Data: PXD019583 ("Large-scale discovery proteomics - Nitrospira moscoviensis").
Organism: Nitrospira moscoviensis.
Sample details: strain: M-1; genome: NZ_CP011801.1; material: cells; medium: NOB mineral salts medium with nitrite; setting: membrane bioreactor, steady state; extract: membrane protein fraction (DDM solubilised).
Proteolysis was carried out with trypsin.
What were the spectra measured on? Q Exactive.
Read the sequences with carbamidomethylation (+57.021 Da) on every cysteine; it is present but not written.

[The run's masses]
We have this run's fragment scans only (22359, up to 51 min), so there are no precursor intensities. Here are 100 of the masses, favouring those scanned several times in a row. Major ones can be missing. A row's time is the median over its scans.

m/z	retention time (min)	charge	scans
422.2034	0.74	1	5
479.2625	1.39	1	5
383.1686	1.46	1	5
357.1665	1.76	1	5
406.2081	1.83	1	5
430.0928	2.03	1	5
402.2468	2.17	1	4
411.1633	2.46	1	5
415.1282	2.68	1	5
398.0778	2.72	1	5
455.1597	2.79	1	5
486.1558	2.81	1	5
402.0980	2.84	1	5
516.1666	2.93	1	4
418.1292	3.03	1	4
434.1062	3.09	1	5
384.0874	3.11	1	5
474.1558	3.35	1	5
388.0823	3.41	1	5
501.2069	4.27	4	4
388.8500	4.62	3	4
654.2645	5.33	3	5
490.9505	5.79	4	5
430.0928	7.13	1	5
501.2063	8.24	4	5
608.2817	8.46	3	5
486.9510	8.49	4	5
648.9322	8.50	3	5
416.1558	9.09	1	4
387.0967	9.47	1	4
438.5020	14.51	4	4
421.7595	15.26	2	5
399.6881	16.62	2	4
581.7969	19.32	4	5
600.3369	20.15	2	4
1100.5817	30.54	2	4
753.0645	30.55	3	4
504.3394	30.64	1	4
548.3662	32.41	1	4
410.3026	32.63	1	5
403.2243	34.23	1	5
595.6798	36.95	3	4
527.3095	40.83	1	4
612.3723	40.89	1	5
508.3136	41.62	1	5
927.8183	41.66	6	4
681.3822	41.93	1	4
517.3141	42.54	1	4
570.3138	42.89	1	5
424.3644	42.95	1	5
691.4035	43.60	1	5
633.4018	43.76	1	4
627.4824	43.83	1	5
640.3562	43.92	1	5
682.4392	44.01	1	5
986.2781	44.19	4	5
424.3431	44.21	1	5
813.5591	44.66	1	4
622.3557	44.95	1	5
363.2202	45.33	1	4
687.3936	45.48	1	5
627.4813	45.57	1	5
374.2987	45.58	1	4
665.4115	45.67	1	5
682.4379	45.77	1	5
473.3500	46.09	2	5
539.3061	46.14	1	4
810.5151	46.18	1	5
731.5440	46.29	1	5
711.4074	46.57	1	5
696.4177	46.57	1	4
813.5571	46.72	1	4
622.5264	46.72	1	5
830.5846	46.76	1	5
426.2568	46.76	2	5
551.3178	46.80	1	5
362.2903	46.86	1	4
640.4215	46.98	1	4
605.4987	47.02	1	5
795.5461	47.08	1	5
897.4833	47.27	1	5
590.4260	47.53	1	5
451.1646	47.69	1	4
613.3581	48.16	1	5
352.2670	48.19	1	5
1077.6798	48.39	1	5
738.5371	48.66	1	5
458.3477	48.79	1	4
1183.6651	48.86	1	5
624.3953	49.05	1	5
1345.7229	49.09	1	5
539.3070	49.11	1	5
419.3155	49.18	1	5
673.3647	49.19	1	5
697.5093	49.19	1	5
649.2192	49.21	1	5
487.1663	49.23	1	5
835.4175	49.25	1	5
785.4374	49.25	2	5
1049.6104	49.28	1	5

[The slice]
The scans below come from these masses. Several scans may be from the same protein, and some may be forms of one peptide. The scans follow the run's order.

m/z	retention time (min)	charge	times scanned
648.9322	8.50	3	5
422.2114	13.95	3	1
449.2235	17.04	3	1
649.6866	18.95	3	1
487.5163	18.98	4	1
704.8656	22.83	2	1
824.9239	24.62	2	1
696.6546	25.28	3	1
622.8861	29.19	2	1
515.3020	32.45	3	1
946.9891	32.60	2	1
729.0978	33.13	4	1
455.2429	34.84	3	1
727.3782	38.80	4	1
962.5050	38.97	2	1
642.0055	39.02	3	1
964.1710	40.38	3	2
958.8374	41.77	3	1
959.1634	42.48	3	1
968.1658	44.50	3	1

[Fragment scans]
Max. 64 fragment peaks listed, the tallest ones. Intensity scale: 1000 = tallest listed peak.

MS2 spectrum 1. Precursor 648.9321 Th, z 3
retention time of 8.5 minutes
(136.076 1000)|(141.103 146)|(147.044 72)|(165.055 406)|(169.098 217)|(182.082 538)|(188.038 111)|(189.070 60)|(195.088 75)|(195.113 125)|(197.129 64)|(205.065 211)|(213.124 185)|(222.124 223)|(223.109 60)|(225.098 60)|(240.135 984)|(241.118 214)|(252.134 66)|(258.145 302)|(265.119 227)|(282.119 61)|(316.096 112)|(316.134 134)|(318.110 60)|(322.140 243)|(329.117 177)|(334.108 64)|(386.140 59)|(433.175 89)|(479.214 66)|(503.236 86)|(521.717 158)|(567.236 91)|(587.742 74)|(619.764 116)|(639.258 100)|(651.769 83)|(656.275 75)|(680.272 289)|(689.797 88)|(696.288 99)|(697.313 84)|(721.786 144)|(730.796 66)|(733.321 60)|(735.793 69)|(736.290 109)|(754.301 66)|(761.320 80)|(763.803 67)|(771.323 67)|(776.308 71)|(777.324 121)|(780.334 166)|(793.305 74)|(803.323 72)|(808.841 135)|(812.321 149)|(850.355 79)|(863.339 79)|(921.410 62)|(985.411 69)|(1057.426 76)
Peptide call: KEPAM[Oxidation]GGHGHSHGMEGM[Oxidation]Y
Assignment confidence: 35%
Alternatives: KEPAMGGHGHSHGM[Oxidation]EGM[Oxidation]Y (prob. 25%); another sequence or form (prob. 40%)
Too few site-determining ions to place the modification firmly.
From: Chaperonin GroEL (groEL, A0A0K2G9S5), if the peptide is right
Matched peaks, assuming the first: immonium Y (136.076) | b_3-H2O²⁺ (169.098) | y_1 (182.082) | internal GM (189.070) | internal GH (195.088) | internal M[Oxidation]G (205.065) | internal HS (225.098) | b_2-H2O (240.135) | b_2-NH3 (241.118) | b_2 (258.145) | y_2-CH4SO (265.119) | internal GHS (282.119) | internal EGM[Oxidation]-H2O (316.096) | internal PAM[Oxidation] (316.134) | internal GME (318.110) | y_3-CH4SO (322.140) | y_2 (329.117) | internal EGM[Oxidation] (334.108) | y_3 (386.140) | internal PAM[Oxidation]GGH (567.236) | b_15-H2O²⁺ (771.323) | y_7-CH4SO (776.308) | b_15²⁺ (780.334) | b_16²⁺ (808.841) | y_8-CH4SO (863.339)

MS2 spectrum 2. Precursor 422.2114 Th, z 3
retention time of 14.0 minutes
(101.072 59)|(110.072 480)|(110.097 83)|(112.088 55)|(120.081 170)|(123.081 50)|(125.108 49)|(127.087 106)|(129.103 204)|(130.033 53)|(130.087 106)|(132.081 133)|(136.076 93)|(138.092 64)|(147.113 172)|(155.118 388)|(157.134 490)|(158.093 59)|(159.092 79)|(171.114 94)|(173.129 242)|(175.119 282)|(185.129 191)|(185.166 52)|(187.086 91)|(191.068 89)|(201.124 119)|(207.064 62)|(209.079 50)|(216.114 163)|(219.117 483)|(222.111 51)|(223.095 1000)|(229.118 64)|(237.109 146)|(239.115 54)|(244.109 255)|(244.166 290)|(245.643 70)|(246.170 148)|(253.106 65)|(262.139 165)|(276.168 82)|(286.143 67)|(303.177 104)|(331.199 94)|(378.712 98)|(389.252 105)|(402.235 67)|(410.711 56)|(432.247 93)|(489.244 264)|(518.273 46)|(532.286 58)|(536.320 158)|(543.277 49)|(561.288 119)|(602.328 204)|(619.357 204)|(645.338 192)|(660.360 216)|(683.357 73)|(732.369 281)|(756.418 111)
Peptide call: M[Oxidation]VPTHM[Oxidation]FLTR
Assignment confidence: 99%
Alternatives: n/a
From: Pyruvoyl-dependent arginine decarboxylase AaxB (pdaD, A0A0K2GIA2)
Matched peaks: immonium H (110.072) | immonium R-NH3 (112.088) | immonium F (120.081) | y_1-NH3 (158.093) | y_1 (175.119) | a_2 (219.117) | y_2 (276.168) | y_6-CH4SO²⁺ (378.712) | y_3 (389.252) | y_6²⁺ (410.711) | b_5-CH4SO (518.273) | y_4 (536.320) | y_5-CH4SO (619.357) | y_5 (683.357) | y_6-CH4SO (756.418)

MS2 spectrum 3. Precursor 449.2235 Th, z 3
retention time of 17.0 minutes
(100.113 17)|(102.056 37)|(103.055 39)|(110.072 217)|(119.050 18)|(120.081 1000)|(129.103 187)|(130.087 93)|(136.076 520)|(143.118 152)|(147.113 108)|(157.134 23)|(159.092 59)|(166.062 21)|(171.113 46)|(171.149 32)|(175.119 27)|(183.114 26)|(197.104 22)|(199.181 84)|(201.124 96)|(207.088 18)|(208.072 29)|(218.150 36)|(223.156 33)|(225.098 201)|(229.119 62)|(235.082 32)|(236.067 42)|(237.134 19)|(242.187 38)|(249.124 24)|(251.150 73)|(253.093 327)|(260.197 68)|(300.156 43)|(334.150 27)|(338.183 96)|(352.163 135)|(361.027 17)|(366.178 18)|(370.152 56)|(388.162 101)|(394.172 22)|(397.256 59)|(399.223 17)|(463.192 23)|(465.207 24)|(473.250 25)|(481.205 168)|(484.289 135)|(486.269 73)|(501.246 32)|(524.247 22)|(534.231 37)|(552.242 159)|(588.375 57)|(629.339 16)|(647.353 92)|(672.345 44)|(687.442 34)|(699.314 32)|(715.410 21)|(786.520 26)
Peptide call: DHVEAFYSHLK
Assignment confidence: 99%
Alternatives: n/a
From: Tetratricopeptide repeat protein (NITMOv2_3816, A0A0K2GGZ1)
Matched peaks: immonium E (102.056) | immonium H (110.072) | immonium F (120.081) | y_1-H2O (129.103) | y_1-NH3 (130.087) | immonium Y (136.076) | y_1 (147.113) | internal VE-CO (201.124) | internal HL-CO (223.156) | a_2 (225.098) | internal VE (229.119) | b_2-H2O (235.082) | internal HV (237.134) | y_2-H2O (242.187) | internal HL (251.150) | b_2 (253.093) | y_2 (260.197) | internal VEA (300.156) | b_3-H2O (334.150) | internal SHL (338.183) | b_3 (352.163) | internal HVE (366.178) | internal YSH-H2O (370.152) | internal YSH (388.162) | y_3 (397.256) | b_4-H2O (463.192) | b_4 (481.205) | y_4 (484.289) | internal YSHL (501.246) | a_5 (524.247) | b_5-H2O (534.231) | b_5 (552.242) | y_5-H2O (629.339) | y_5 (647.353) | b_6 (699.314)

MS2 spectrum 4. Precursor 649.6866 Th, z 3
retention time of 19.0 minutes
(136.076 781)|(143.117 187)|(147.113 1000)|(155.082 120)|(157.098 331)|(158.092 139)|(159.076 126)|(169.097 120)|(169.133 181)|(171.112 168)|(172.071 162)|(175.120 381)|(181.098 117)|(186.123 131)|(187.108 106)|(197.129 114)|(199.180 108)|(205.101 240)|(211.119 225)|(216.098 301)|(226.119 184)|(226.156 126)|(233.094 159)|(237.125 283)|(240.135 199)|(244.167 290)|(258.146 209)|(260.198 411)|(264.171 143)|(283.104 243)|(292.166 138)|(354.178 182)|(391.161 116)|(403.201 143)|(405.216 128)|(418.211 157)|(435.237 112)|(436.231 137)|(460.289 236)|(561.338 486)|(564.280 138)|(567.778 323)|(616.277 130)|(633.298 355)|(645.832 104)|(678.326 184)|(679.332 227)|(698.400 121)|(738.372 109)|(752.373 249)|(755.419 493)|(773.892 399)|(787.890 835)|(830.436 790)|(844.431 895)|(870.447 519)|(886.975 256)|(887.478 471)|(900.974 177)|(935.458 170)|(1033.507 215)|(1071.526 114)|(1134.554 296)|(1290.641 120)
Peptide call: ARQQGTTQAEREFALLK
Assignment confidence: 90%
Alternatives: n/a
From: Tetratricopeptide repeat protein (NITMOv2_3816, A0A0K2GGZ1)
Matched peaks: y_1 (147.113) | b_2-NH3 (211.119) | y_2 (260.198) | b_13²⁺ (752.373) | b_14²⁺ (787.890) | b_15²⁺ (844.431) | b_16²⁺ (900.974) | b_10 (1071.526)

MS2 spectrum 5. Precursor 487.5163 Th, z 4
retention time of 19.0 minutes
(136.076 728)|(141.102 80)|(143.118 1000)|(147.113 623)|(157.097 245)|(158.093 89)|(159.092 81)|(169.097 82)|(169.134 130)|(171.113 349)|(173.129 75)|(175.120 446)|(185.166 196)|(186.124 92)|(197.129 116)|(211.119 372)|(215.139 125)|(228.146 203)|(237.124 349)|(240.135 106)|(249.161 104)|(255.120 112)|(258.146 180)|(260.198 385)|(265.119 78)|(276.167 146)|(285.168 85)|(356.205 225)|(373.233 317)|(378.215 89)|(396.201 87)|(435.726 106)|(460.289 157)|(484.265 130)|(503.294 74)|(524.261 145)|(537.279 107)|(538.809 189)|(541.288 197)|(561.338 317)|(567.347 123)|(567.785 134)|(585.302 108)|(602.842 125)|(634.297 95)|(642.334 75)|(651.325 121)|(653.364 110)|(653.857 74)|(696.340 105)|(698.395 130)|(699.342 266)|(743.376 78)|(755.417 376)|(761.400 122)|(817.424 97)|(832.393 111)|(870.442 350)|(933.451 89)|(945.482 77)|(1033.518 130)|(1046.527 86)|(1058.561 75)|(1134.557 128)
Peptide call: ARQQGTTQAEREFALLK
Assignment confidence: 99%
Alternatives: n/a
From: Tetratricopeptide repeat protein (NITMOv2_3816, A0A0K2GGZ1)
Matched peaks: y_1 (147.113) | b_2-NH3 (211.119) | b_2 (228.146) | y_2 (260.198) | b_3 (356.205) | b_4 (484.265) | y_8²⁺ (503.294) | b_5-NH3 (524.261) | y_9²⁺ (538.809) | b_5 (541.288) | y_10²⁺ (602.842) | b_6 (642.334) | y_11²⁺ (653.364) | b_7 (743.376)

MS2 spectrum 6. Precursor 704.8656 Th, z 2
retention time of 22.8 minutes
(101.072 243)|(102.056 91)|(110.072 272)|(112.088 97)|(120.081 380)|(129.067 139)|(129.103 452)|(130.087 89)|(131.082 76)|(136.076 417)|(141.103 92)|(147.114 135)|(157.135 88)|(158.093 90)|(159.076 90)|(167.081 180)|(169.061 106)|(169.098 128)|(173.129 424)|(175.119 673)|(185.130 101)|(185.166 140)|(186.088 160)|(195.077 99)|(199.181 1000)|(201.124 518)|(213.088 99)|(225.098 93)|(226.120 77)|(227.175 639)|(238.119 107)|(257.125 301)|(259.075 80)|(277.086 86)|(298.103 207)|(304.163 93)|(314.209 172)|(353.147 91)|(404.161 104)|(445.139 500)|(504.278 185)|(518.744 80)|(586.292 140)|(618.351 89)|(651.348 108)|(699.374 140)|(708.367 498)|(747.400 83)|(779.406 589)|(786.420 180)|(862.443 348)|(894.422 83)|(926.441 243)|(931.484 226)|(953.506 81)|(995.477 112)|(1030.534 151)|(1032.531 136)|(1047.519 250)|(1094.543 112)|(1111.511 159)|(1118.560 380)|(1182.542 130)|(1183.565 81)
Peptide call: LLAGQM[Oxidation]AGFSIER
Assignment confidence: 99%
Alternatives: n/a
From: HigA2-like helix-turn-helix domain-containing protein (NITMOv2_4364, A0A0K2GIG5)
Matched peaks: immonium Q (101.072) | immonium E (102.056) | immonium R-NH3 (112.088) | immonium F (120.081) | y_1-NH3 (158.093) | y_1 (175.119) | a_2 (199.181) | b_2 (227.175) | internal AGQ (257.125) | y_2 (304.163) | internal AGQM[Oxidation] (404.161) | y_4 (504.278) | y_9-H2O²⁺ (518.744) | y_5 (651.348) | y_6 (708.367) | y_7 (779.406) | y_8-CH4SO (862.443) | y_8 (926.441) | y_10-CH4SO (1047.519) | y_10 (1111.511) | y_11-CH4SO (1118.560)

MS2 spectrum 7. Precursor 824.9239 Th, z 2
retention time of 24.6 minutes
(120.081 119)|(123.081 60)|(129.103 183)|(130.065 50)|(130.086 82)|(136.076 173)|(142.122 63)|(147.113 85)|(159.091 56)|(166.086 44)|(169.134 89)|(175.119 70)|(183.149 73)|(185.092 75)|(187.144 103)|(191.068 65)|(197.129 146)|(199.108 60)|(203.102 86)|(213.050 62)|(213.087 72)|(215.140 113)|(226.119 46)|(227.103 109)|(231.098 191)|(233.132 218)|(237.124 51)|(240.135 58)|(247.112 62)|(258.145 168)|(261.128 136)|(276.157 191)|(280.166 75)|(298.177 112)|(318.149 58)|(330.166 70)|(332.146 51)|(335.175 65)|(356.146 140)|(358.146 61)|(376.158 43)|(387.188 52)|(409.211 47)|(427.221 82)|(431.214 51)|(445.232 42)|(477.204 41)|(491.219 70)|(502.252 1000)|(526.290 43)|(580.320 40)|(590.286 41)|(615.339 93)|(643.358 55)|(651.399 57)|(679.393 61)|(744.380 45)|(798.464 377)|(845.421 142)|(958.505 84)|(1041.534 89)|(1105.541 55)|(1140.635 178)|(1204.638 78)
Peptide call: LTTEVM[Oxidation]ITEIPEEK
Assignment confidence: 99%
Alternatives: n/a
From: Chaperonin GroEL (groEL, A0A0K2G9S5)
Matched peaks: y_1-H2O (129.103) | y_1-NH3 (130.086) | y_1 (147.113) | a_2 (187.144) | b_2-H2O (197.129) | b_2 (215.140) | y_2-H2O (258.145) | y_2 (276.157) | b_3-H2O (298.177) | internal TEV (330.166) | internal TTE (332.146) | internal PEE (356.146) | internal EVM[Oxidation]-H2O (358.146) | internal EVM[Oxidation] (376.158) | y_3-H2O (387.188) | b_4-H2O (427.221) | internal TTEV (431.214) | b_4 (445.232) | internal TEVM[Oxidation] (477.204) | internal M[Oxidation]ITE (491.219) | y_4 (502.252) | b_5-H2O (526.290) | y_5 (615.339) | y_6 (744.380) | y_7 (845.421) | y_8 (958.505) | y_9 (1105.541)

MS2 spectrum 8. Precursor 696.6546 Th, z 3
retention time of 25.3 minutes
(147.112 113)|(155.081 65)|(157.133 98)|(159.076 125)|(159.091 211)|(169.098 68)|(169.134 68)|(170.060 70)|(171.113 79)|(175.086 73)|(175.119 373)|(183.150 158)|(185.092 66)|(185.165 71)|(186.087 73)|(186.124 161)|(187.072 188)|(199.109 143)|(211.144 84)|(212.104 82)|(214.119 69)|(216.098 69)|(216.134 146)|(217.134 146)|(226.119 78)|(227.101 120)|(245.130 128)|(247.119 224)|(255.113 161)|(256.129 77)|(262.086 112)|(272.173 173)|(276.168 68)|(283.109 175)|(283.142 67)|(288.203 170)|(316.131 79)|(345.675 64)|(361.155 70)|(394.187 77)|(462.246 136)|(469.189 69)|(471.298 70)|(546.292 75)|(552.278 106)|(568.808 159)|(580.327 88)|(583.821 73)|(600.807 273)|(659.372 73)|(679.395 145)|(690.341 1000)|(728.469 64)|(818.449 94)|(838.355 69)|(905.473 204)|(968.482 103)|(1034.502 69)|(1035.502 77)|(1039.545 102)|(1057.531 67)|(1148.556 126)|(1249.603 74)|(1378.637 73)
Peptide call: no reliable match

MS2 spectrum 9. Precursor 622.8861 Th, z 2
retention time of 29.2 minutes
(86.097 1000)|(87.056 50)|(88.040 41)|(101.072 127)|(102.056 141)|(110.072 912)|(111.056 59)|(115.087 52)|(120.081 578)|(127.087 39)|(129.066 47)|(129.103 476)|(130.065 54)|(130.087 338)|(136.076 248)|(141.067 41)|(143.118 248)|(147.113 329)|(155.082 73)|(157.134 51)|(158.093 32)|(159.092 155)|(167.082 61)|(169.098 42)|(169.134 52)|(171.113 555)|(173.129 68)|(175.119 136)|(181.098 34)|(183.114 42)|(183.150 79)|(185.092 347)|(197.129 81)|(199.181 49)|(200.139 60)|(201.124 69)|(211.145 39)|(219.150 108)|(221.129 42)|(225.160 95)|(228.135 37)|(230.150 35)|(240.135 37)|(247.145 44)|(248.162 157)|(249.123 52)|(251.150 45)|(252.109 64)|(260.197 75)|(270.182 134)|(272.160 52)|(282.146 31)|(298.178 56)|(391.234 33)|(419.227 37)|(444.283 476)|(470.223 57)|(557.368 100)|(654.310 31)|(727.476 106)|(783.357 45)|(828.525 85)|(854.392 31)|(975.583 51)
Peptide call: VAVFTGILPVTK
Assignment confidence: 99%
Alternatives: n/a
From: Putative Peptidase M48, Ste24p (NITMOv2_3322, A0A0K2GFH7)
Matched peaks: immonium L/I (86.097) | immonium F (120.081) | y_1-H2O (129.103) | y_1-NH3 (130.087) | a_2 (143.118) | y_1 (147.113) | internal PV-CO (169.134) | b_2 (171.113) | internal VT-CO (173.129) | internal VT-H2O (183.114) | internal LP-CO (183.150) | internal PV (197.129) | internal VT (201.124) | internal LP (211.145) | internal VF-CO (219.150) | internal FT-CO (221.129) | y_2-H2O (230.150) | internal VF (247.145) | y_2 (248.162) | internal FT (249.123) | b_3 (270.182) | internal TGI (272.160) | internal PVT (298.178) | internal AVFT (419.227) | y_4 (444.283) | y_5 (557.368) | y_7 (727.476) | y_8 (828.525) | y_9 (975.583)

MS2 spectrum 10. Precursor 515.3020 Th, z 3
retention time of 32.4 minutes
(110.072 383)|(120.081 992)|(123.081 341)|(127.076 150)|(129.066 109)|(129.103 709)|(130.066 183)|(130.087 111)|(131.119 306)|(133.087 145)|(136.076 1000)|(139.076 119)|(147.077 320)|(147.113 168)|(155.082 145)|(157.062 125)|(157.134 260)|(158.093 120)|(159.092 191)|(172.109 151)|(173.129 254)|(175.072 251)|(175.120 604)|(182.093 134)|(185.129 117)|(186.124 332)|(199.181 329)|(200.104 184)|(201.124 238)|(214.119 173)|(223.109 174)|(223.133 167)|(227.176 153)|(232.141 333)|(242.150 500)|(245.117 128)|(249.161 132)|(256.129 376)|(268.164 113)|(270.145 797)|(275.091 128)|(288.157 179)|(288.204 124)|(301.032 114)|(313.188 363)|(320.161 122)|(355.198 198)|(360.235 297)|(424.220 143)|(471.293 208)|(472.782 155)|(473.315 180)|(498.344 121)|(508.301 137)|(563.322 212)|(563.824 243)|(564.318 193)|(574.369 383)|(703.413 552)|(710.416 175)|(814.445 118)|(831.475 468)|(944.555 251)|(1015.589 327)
Peptide call: SSLLQALQETIKGR
Assignment confidence: 99%
Alternatives: n/a
From: HigA2-like helix-turn-helix domain-containing protein (NITMOv2_4364, A0A0K2GIG5)
Matched peaks: a_2 (147.077) | b_2-H2O (157.062) | y_1-NH3 (158.093) | y_3-NH3²⁺ (172.109) | b_2 (175.072) | y_1 (175.120) | y_2 (232.141) | b_3-H2O (270.145) | b_3 (288.157) | internal LQA (313.188) | y_3 (360.235) | y_8²⁺ (472.782) | y_4 (473.315) | y_9²⁺ (508.301) | y_10-H2O²⁺ (563.322) | y_10-NH3²⁺ (563.824) | y_5 (574.369) | y_6 (703.413) | y_7-NH3 (814.445) | y_7 (831.475) | y_8 (944.555) | y_9 (1015.589)

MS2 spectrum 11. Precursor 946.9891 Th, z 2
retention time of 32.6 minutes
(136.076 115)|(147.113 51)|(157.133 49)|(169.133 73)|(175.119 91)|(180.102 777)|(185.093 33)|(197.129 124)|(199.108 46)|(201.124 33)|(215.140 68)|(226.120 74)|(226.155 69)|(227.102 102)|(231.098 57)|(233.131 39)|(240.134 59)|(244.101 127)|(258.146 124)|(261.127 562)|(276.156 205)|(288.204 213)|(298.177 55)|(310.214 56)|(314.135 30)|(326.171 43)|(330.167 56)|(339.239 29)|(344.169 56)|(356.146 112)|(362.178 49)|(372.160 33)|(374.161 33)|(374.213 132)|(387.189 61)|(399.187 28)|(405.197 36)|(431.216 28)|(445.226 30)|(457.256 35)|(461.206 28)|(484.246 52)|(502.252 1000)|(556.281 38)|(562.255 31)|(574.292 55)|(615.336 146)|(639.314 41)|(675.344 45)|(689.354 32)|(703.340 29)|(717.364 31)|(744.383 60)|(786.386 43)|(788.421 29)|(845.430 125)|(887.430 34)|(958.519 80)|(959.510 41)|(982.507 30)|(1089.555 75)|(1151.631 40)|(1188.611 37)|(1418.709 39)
Compared with scan 7, the neutral mass is about 244.13 Da heavier. The peaks in common include that scan's y_1, y_2, y_4, y_5, y_6, y_7 and y_8.
Peptide call: LM[Oxidation]LTTEVMITEIPEEK
Assignment confidence: 99%
Alternatives: n/a
From: Chaperonin GroEL (groEL, A0A0K2G9S5)
Matched peaks: y_1 (147.113) | b_2-CH4SO (197.129) | internal PE-CO (199.108) | internal LT (215.140) | internal PE (227.102) | internal TE (231.098) | a_2 (233.131) | y_2-H2O (258.146) | b_2 (261.127) | y_2 (276.156) | b_3-CH4SO (310.214) | internal TEV (330.167) | internal PEE (356.146) | internal M[Oxidation]LT (362.178) | b_3 (374.213) | y_3-H2O (387.189) | y_3 (405.197) | internal TTEV (431.216) | b_4-H2O (457.256) | internal TEVM (461.206) | y_4-H2O (484.246) | y_4 (502.252) | y_5 (615.336) | y_6 (744.383) | y_7 (845.430) | y_8 (958.519) | y_9 (1089.555) | y_10 (1188.611) | y_12 (1418.709)

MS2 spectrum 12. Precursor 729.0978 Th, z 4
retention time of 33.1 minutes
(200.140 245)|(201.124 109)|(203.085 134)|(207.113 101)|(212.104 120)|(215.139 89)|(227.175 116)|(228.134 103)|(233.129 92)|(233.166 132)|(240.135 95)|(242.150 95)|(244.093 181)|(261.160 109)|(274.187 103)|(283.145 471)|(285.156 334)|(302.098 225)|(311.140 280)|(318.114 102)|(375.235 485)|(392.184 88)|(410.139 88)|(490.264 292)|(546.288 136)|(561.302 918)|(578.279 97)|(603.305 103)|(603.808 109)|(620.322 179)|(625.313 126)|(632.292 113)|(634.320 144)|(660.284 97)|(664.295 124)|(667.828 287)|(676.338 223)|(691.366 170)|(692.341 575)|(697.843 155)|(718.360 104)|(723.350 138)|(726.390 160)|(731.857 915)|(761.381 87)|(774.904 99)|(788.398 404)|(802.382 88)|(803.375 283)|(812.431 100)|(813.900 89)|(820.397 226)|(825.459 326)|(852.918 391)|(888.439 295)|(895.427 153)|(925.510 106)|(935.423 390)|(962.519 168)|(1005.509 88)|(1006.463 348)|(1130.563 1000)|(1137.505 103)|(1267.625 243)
Peptide call: ANRIEAAVHENEQIEAMADQMADTVR picked at isotope +1
Assignment confidence: 99%
Alternatives: n/a
From: Tetratricopeptide repeat protein (NITMOv2_3816, A0A0K2GGZ1)
Matched peaks: internal TV (201.124) | internal AM (203.085) | internal QI (242.150) | internal EN (244.093) | y_2 (274.187) | internal MAD (318.114) | y_3 (375.235) | y_4 (490.264) | b_10²⁺ (546.288) | y_5 (561.302) | b_11²⁺ (603.305) | b_11²⁺+i (603.808) | y_12-H2O²⁺ (660.284) | b_12²⁺ (667.828) | y_6 (692.341) | b_13-NH3²⁺ (723.350) | b_7 (726.390) | b_13²⁺ (731.857) | b_14²⁺ (788.398) | y_7-H2O (802.382) | y_7-NH3 (803.375) | y_7 (820.397) | b_8 (825.459) | b_15²⁺ (852.918) | b_16²⁺ (888.439) | y_8 (935.423) | b_9 (962.519) | y_9 (1006.463) | y_10 (1137.505)

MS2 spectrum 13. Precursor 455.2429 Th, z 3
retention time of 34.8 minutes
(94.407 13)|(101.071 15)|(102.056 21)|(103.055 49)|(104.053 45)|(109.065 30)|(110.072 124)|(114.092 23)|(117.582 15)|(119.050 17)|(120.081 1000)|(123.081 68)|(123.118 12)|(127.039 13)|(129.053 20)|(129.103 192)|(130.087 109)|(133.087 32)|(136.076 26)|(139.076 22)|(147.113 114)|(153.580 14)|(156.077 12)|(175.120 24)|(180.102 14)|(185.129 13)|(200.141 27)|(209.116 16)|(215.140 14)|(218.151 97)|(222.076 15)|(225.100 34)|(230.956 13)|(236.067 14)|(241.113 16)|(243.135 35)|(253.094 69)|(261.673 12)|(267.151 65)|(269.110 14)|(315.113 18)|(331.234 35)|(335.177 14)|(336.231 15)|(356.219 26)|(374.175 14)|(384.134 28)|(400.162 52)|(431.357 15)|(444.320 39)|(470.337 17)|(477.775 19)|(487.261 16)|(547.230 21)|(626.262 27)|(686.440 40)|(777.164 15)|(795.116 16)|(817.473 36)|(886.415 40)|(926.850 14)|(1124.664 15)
Peptide call: FFDHMLELLAK
Assignment confidence: 99%
Alternatives: n/a
From: Imidazoleglycerol-phosphate dehydratase (hisB, A0A0K2G8G2)
Matched peaks: immonium E (102.056) | immonium M (104.053) | immonium H (110.072) | immonium F (120.081) | y_1-H2O (129.103) | y_1-NH3 (130.087) | y_1 (147.113) | internal LA (185.129) | y_2-H2O (200.141) | internal LE-CO (215.140) | y_2 (218.151) | internal DH-CO (225.100) | internal LE (243.135) | internal DH (253.094) | a_2 (267.151) | y_3 (331.234) | internal LEL (356.219) | internal MLE (374.175) | internal DHM (384.134) | internal FDH (400.162) | y_4 (444.320) | y_8²⁺ (477.775) | internal MLEL (487.261) | b_4 (547.230) | y_6 (686.440) | y_7 (817.473)

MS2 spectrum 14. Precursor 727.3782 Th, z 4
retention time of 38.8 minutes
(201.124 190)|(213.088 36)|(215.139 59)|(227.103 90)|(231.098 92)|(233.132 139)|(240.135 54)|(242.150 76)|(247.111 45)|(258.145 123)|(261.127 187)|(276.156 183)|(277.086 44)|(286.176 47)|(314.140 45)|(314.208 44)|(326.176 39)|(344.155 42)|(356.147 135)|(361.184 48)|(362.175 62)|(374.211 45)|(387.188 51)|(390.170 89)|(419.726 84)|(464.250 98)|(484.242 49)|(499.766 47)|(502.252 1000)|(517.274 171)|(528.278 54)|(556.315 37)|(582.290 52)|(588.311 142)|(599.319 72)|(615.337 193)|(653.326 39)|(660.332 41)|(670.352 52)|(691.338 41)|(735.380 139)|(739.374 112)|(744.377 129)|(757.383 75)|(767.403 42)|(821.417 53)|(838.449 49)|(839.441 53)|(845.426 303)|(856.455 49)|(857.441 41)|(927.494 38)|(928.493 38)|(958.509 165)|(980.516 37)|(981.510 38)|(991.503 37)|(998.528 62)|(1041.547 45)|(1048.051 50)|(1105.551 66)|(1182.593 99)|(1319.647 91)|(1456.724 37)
Compared with scan 11, the neutral mass is about 1013.52 Da heavier. Recurring here: that scan's y_2, y_4, y_5, y_6, y_7 and y_8.
Peptide call: TALQNAASVAALM[Oxidation]LTTEVM[Oxidation]ITEIPEEK
Assignment confidence: 99%
Alternatives: n/a
From: Chaperonin GroEL (groEL, A0A0K2G9S5)
Matched peaks: internal TE-H2O (213.088) | internal LT (215.139) | internal PE (227.103) | internal TE (231.098) | internal LM[Oxidation]-CO (233.132) | internal LQ (242.150) | internal VM[Oxidation] (247.111) | y_2-H2O (258.145) | internal LM[Oxidation] (261.127) | y_2 (276.156) | b_3 (286.176) | internal NAAS (344.155) | internal PEE (356.147) | internal M[Oxidation]LT (362.175) | internal LM[Oxidation]L (374.211) | y_3-H2O (387.188) | y_4-H2O (484.242) | y_4 (502.252) | b_5 (528.278) | b_6-NH3 (582.290) | b_6 (599.319) | y_5 (615.337) | b_7-NH3 (653.326) | b_7 (670.352) | b_8-H2O (739.374) | y_6 (744.377) | b_8 (757.383) | b_9-H2O (838.449) | y_7 (845.426) | b_9 (856.455) | b_10 (927.494) | b_10+i (928.493) | y_8 (958.509) | b_11-H2O (980.516) | b_11-NH3 (981.510) | b_11 (998.528) | y_9-CH4SO (1041.547) | y_9 (1105.551)

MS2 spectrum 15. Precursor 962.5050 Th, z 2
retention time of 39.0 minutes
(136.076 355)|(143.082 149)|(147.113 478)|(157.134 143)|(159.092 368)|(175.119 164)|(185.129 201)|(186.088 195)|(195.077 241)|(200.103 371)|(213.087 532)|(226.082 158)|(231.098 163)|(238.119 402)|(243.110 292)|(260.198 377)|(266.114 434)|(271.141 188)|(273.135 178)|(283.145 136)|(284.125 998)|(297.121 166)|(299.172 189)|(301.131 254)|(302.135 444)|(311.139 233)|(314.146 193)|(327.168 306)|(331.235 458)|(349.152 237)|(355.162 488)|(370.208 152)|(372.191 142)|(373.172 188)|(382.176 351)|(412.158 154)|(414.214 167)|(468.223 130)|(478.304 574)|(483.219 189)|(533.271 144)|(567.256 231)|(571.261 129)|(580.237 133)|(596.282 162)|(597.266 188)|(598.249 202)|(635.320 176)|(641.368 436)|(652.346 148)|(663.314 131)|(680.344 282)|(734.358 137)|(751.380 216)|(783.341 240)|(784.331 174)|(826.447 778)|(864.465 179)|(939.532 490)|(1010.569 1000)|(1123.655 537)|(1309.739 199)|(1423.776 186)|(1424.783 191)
Peptide call: ETAAQNWIALGQYFAIK
Assignment confidence: 99%
Alternatives: n/a
From: Tetratricopeptide repeat protein (NITMOv2_3816, A0A0K2GGZ1)
Matched peaks: immonium Y (136.076) | internal AA (143.082) | y_1 (147.113) | internal IA-CO (157.134) | immonium W (159.092) | internal IA (185.129) | internal GQ (186.088) | internal AQ (200.103) | b_2-H2O (213.087) | b_2 (231.098) | internal QN (243.110) | y_2 (260.198) | internal AAQ (271.141) | internal NW-CO (273.135) | internal YF-CO (283.145) | b_3-H2O (284.125) | internal LGQ (299.172) | internal NW (301.131) | b_3 (302.135) | internal YF (311.139) | internal AQN (314.146) | y_3 (331.235) | internal GQY (349.152) | b_4-H2O (355.162) | internal ALGQ (370.208) | internal TAAQ (372.191) | b_4 (373.172) | internal YFA (382.176) | internal NWI (414.214) | y_4 (478.304) | b_5-H2O (483.219) | b_6-H2O (597.266) | b_6-NH3 (598.249) | y_5 (641.368) | b_7-H2O (783.341) | b_7-NH3 (784.331) | y_7 (826.447) | y_8 (939.532) | y_9 (1010.569) | y_10 (1123.655) | y_11 (1309.739) | y_12 (1423.776) | y_12+i (1424.783)

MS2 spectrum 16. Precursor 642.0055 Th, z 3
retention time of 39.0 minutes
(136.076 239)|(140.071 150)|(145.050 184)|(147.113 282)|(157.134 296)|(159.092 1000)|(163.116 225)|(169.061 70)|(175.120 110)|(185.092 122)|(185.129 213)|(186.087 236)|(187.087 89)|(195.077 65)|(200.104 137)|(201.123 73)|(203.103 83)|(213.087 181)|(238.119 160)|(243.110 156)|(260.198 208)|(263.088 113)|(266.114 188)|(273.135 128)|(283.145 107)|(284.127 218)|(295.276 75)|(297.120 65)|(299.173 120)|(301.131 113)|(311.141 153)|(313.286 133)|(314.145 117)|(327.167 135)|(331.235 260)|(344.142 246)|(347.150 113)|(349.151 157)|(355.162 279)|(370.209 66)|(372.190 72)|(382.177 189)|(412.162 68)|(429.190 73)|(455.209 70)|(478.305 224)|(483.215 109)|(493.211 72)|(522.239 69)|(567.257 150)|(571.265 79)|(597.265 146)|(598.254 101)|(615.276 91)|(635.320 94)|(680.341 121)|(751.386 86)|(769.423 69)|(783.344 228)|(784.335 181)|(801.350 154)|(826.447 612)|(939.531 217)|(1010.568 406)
Same neutral mass as scan 15, in a different charge state and at about the same time. Recurring here: scan 15's y_1, y_2, y_3, y_4, y_7, y_8 and y_9.
Peptide call: ETAAQNWIALGQYFAIK
Assignment confidence: 99%
Alternatives: n/a
From: Tetratricopeptide repeat protein (NITMOv2_3816, A0A0K2GGZ1)
Matched peaks: immonium Y (136.076) | y_1 (147.113) | internal IA-CO (157.134) | immonium W (159.092) | internal IA (185.129) | internal GQ (186.087) | internal AQ (200.104) | a_2 (203.103) | b_2-H2O (213.087) | internal QN (243.110) | y_2 (260.198) | internal NW-CO (273.135) | internal YF-CO (283.145) | b_3-H2O (284.127) | internal LGQ (299.173) | internal NW (301.131) | internal YF (311.141) | internal AQN (314.145) | y_3 (331.235) | internal GQY (349.151) | b_4-H2O (355.162) | internal ALGQ (370.209) | internal TAAQ (372.190) | internal YFA (382.177) | internal QNW (429.190) | y_4 (478.305) | b_5-H2O (483.215) | b_6-H2O (597.265) | b_6-NH3 (598.254) | b_6 (615.276) | y_6 (769.423) | b_7-H2O (783.344) | b_7-NH3 (784.335) | b_7 (801.350) | y_7 (826.447) | y_8 (939.531) | y_9 (1010.568)

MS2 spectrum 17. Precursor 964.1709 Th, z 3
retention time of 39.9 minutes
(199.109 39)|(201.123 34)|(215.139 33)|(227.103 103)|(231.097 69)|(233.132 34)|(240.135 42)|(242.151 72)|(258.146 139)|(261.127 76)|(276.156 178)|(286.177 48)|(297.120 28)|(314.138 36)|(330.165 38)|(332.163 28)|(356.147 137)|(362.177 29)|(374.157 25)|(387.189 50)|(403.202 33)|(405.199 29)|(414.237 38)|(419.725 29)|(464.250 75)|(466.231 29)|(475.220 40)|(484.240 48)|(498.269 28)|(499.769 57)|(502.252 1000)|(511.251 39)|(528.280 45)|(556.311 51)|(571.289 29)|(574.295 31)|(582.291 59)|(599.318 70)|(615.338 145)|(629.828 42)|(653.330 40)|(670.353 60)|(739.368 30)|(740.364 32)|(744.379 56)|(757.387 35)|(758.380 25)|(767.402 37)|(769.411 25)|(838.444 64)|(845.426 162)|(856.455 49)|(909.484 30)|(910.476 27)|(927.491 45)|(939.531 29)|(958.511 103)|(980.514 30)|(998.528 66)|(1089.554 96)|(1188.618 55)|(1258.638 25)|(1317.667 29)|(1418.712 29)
Compared with scan 14, this peptide measures about 15.99 Da lighter. Recurring here: scan 14's b_10, b_11, y_2, y_4, y_5, y_6, y_7 and y_8. Shifted by that mass: scan 14's y_9 to 1089.554.
Peptide call: TALQNAASVAALM[Oxidation]LTTEVMITEIPEEK
Assignment confidence: 99%
Alternatives: n/a
From: Chaperonin GroEL (groEL, A0A0K2G9S5)
Matched peaks: internal PE-CO (199.109) | internal LT (215.139) | internal PE (227.103) | internal TE (231.097) | internal LM[Oxidation]-CO (233.132) | internal LQ (242.151) | y_2-H2O (258.146) | internal LM[Oxidation] (261.127) | y_2 (276.156) | b_3 (286.177) | internal TEV (330.165) | internal ALM[Oxidation] (332.163) | internal PEE (356.147) | internal M[Oxidation]LT (362.177) | y_3-H2O (387.189) | internal AALM[Oxidation] (403.202) | y_3 (405.199) | b_4 (414.237) | internal MITE (475.220) | y_4-H2O (484.240) | y_4 (502.252) | b_5-NH3 (511.251) | b_5 (528.280) | b_6-NH3 (582.291) | b_6 (599.318) | y_5 (615.338) | b_7-NH3 (653.330) | b_7 (670.353) | b_8-H2O (739.368) | b_8-NH3 (740.364) | y_6 (744.379) | b_8 (757.387) | b_9-H2O (838.444) | y_7 (845.426) | b_9 (856.455) | b_10-H2O (909.484) | b_10 (927.491) | y_8 (958.511) | b_11-H2O (980.514) | b_11 (998.528) | y_9 (1089.554) | y_10 (1188.618) | b_13 (1258.638) | y_11 (1317.667) | y_12 (1418.712)

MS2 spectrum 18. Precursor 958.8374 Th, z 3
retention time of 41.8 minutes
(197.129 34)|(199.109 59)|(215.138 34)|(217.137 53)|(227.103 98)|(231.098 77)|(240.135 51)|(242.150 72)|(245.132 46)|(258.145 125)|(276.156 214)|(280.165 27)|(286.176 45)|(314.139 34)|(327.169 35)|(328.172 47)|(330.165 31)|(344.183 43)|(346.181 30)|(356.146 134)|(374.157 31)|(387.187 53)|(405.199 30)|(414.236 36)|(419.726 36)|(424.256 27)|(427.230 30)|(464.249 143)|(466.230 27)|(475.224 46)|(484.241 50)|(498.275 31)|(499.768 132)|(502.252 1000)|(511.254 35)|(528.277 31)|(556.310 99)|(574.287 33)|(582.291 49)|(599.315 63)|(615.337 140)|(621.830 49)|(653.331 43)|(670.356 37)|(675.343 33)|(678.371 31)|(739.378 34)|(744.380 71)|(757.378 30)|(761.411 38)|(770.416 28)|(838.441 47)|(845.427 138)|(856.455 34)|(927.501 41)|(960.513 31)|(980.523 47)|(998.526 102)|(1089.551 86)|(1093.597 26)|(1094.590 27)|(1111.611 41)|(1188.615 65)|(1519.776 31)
Against scan 17, this peptide measures about 16.00 Da lighter. Recurring here: that scan's y_2, y_3, y_4, y_5, y_6, y_7, y_9 and y_10.
Peptide call: TALQNAASVAALMLTTEVMITEIPEEK
Assignment confidence: 99%
Alternatives: n/a
From: Chaperonin GroEL (groEL, A0A0K2G9S5)
Matched peaks: internal LT-H2O (197.129) | internal PE-CO (199.109) | internal LT (215.138) | internal LM-CO (217.137) | internal PE (227.103) | internal TE (231.098) | internal LQ (242.150) | internal LM (245.132) | y_2-H2O (258.145) | y_2 (276.156) | b_3 (286.176) | internal MLT-H2O (328.172) | internal TEV (330.165) | internal ITE (344.183) | internal MLT (346.181) | internal PEE (356.146) | y_3-H2O (387.187) | y_3 (405.199) | b_4 (414.236) | internal ALQN (427.230) | internal MITE (475.224) | y_4-H2O (484.241) | y_4 (502.252) | b_5-NH3 (511.254) | b_5 (528.277) | b_6-NH3 (582.291) | b_6 (599.315) | y_5 (615.337) | b_7-NH3 (653.331) | b_7 (670.356) | b_8-H2O (739.378) | y_6 (744.380) | b_8 (757.378) | b_9-H2O (838.441) | y_7 (845.427) | b_9 (856.455) | b_10 (927.501) | b_11-H2O (980.523) | b_11 (998.526) | y_9 (1089.551) | b_12-H2O (1093.597) | b_12-NH3 (1094.590) | b_12 (1111.611) | y_10 (1188.615) | y_13 (1519.776)

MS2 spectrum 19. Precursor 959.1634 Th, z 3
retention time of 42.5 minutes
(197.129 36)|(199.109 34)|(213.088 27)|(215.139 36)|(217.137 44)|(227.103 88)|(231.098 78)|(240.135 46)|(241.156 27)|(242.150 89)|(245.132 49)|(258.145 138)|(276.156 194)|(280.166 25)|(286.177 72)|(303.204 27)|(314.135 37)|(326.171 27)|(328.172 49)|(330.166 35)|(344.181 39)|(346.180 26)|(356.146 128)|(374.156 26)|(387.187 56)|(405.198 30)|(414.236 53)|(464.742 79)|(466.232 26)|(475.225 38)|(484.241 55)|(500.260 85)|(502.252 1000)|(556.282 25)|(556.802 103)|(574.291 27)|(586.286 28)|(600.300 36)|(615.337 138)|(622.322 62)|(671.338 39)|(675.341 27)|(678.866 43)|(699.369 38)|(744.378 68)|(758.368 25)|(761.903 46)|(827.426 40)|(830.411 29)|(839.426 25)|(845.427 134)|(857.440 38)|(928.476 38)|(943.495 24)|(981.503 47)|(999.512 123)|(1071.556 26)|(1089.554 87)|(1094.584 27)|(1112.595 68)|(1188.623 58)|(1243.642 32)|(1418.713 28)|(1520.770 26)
Compared with scan 18, the neutral mass is about 0.98 Da heavier. Shared peaks include that scan's y_2, y_3, y_4, y_5, y_6, y_7, y_9 and y_10. Moved by the same mass: scan 18's b_6 to 600.300, b_7 to 671.338, b_8 to 758.368, b_9 to 857.440, b_10 to 928.476.
Peptide call: TALQN[Deamidated]AASVAALMLTTEVMITEIPEEK
Assignment confidence: 95%
Alternatives: n/a
From: Chaperonin GroEL (groEL, A0A0K2G9S5)
Matched peaks: internal LT-H2O (197.129) | internal PE-CO (199.109) | internal TE-H2O (213.088) | internal LT (215.139) | internal LM-CO (217.137) | internal PE (227.103) | internal TE (231.098) | internal LQ (242.150) | internal LM (245.132) | y_2-H2O (258.145) | y_2 (276.156) | b_3 (286.177) | internal ITE-H2O (326.171) | internal MLT-H2O (328.172) | internal TEV (330.166) | internal ITE (344.181) | internal MLT (346.180) | internal PEE (356.146) | y_3-H2O (387.187) | y_3 (405.198) | b_4 (414.236) | internal MITE (475.225) | y_4-H2O (484.241) | y_4 (502.252) | b_6 (600.300) | y_5 (615.337) | b_7 (671.338) | y_6 (744.378) | b_8 (758.368) | b_9-H2O (839.426) | y_7 (845.427) | b_9 (857.440) | b_10 (928.476) | b_11-H2O (981.503) | b_11 (999.512) | y_9 (1089.554) | b_12-H2O (1094.584) | b_12 (1112.595) | y_10 (1188.623) | b_13 (1243.642) | y_12 (1418.713)

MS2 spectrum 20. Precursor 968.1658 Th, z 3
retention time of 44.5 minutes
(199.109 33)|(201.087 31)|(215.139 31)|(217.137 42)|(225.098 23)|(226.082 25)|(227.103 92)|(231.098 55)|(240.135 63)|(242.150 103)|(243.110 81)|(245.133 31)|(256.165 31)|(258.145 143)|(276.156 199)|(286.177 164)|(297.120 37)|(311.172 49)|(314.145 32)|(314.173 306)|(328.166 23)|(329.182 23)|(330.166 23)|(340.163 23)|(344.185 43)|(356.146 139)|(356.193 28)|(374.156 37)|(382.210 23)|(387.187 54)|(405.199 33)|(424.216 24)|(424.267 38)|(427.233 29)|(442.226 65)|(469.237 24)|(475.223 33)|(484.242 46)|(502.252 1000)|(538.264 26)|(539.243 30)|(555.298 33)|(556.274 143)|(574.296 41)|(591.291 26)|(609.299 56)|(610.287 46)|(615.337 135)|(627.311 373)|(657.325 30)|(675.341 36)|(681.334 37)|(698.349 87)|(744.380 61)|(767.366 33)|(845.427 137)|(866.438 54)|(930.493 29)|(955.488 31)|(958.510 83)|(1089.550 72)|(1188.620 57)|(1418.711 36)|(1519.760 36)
Compared with scan 18, the neutral mass is about 27.99 Da heavier. Recurring here: scan 18's y_3, y_4, y_5, y_6, y_7, y_9, y_10 and y_13. Shifted by that mass: that scan's b_4 to 442.226, b_5 to 556.274, b_6 to 627.311, b_7 to 698.349, b_10 to 955.488.
Peptide call: [Formyl]-TALQNAASVAALMLTTEVMITEIPEEK
Assignment confidence: 90%
Alternatives: n/a
From: Chaperonin GroEL (groEL, A0A0K2G9S5)
Matched peaks: internal PE-CO (199.109) | b_2 (201.087) | internal LT (215.139) | internal LM-CO (217.137) | internal PE (227.103) | internal TE (231.098) | internal LQ (242.150) | internal QN (243.110) | internal LM (245.133) | internal AAL (256.165) | y_2-H2O (258.145) | y_2 (276.156) | a_3 (286.177) | internal QNA (314.145) | b_3 (314.173) | internal AASV (329.182) | internal TEV (330.166) | internal ITE (344.185) | internal PEE (356.146) | internal LQN (356.193) | y_3-H2O (387.187) | y_3 (405.199) | b_4-H2O (424.216) | internal ALQN (427.233) | b_4 (442.226) | internal MITE (475.223) | y_4-H2O (484.242) | y_4 (502.252) | b_5-H2O (538.264) | b_5-NH3 (539.243) | b_5 (556.274) | b_6-H2O (609.299) | b_6-NH3 (610.287) | y_5 (615.337) | b_6 (627.311) | b_7 (698.349) | y_6 (744.380) | b_8-H2O (767.366) | y_7 (845.427) | b_9-H2O (866.438) | b_10 (955.488) | y_8 (958.510) | y_9 (1089.550) | y_10 (1188.620) | y_12 (1418.711) | y_13 (1519.760)

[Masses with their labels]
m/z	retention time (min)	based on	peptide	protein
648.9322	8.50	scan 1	KEPAM[Oxidation]GGHGHSHGMEGM[Oxidation]Y (only a guess)	groEL, if the peptide is right
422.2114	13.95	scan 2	M[Oxidation]VPTHM[Oxidation]FLTR	pdaD
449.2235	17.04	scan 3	DHVEAFYSHLK	Tetratricopeptide repeat protein (A0A0K2GGZ1)
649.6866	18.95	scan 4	ARQQGTTQAEREFALLK	Tetratricopeptide repeat protein (A0A0K2GGZ1)
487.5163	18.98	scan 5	ARQQGTTQAEREFALLK	Tetratricopeptide repeat protein (A0A0K2GGZ1)
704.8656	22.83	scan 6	LLAGQM[Oxidation]AGFSIER	HigA2-like helix-turn-helix domain-containing protein (A0A0K2GIG5)
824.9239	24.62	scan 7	LTTEVM[Oxidation]ITEIPEEK	groEL
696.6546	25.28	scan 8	not assigned	-
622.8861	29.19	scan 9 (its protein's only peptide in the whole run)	VAVFTGILPVTK	Putative Peptidase M48, Ste24p (A0A0K2GFH7) (rests on one peptide)
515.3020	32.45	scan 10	SSLLQALQETIKGR	HigA2-like helix-turn-helix domain-containing protein (A0A0K2GIG5)
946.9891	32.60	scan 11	LM[Oxidation]LTTEVMITEIPEEK	groEL
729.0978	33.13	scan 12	ANRIEAAVHENEQIEAMADQMADTVR picked at isotope +1	Tetratricopeptide repeat protein (A0A0K2GGZ1)
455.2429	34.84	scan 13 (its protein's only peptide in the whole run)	FFDHMLELLAK	hisB (rests on one peptide)
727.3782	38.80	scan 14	TALQNAASVAALM[Oxidation]LTTEVM[Oxidation]ITEIPEEK	groEL
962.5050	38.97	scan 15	ETAAQNWIALGQYFAIK	Tetratricopeptide repeat protein (A0A0K2GGZ1)
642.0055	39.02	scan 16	ETAAQNWIALGQYFAIK	Tetratricopeptide repeat protein (A0A0K2GGZ1)
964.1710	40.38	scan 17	TALQNAASVAALM[Oxidation]LTTEVMITEIPEEK	groEL
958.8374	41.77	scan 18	TALQNAASVAALMLTTEVMITEIPEEK	groEL
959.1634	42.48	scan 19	TALQN[Deamidated]AASVAALMLTTEVMITEIPEEK	groEL
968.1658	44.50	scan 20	[Formyl]-TALQNAASVAALMLTTEVMITEIPEEK	groEL

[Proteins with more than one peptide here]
- Scans 3, 4, 5, 12, 15 and 16: 4 peptides of Tetratricopeptide repeat protein (NITMOv2_3816, A0A0K2GGZ1). These scans cover residues 36-72, 75-91 and 95-111 of its 160 residues.
- Scans 6 and 10: 2 peptides of HigA2-like helix-turn-helix domain-containing protein (NITMOv2_4364, A0A0K2GIG5). These scans cover residues 31-44 and 65-77 of its 117 residues.
- Scans 7, 11, 14, 17, 18, 19 and 20: 3 peptides of Chaperonin GroEL (groEL, A0A0K2G9S5). These scans cover residues 501-527 of its 545 residues. Scan 1 may belong here too.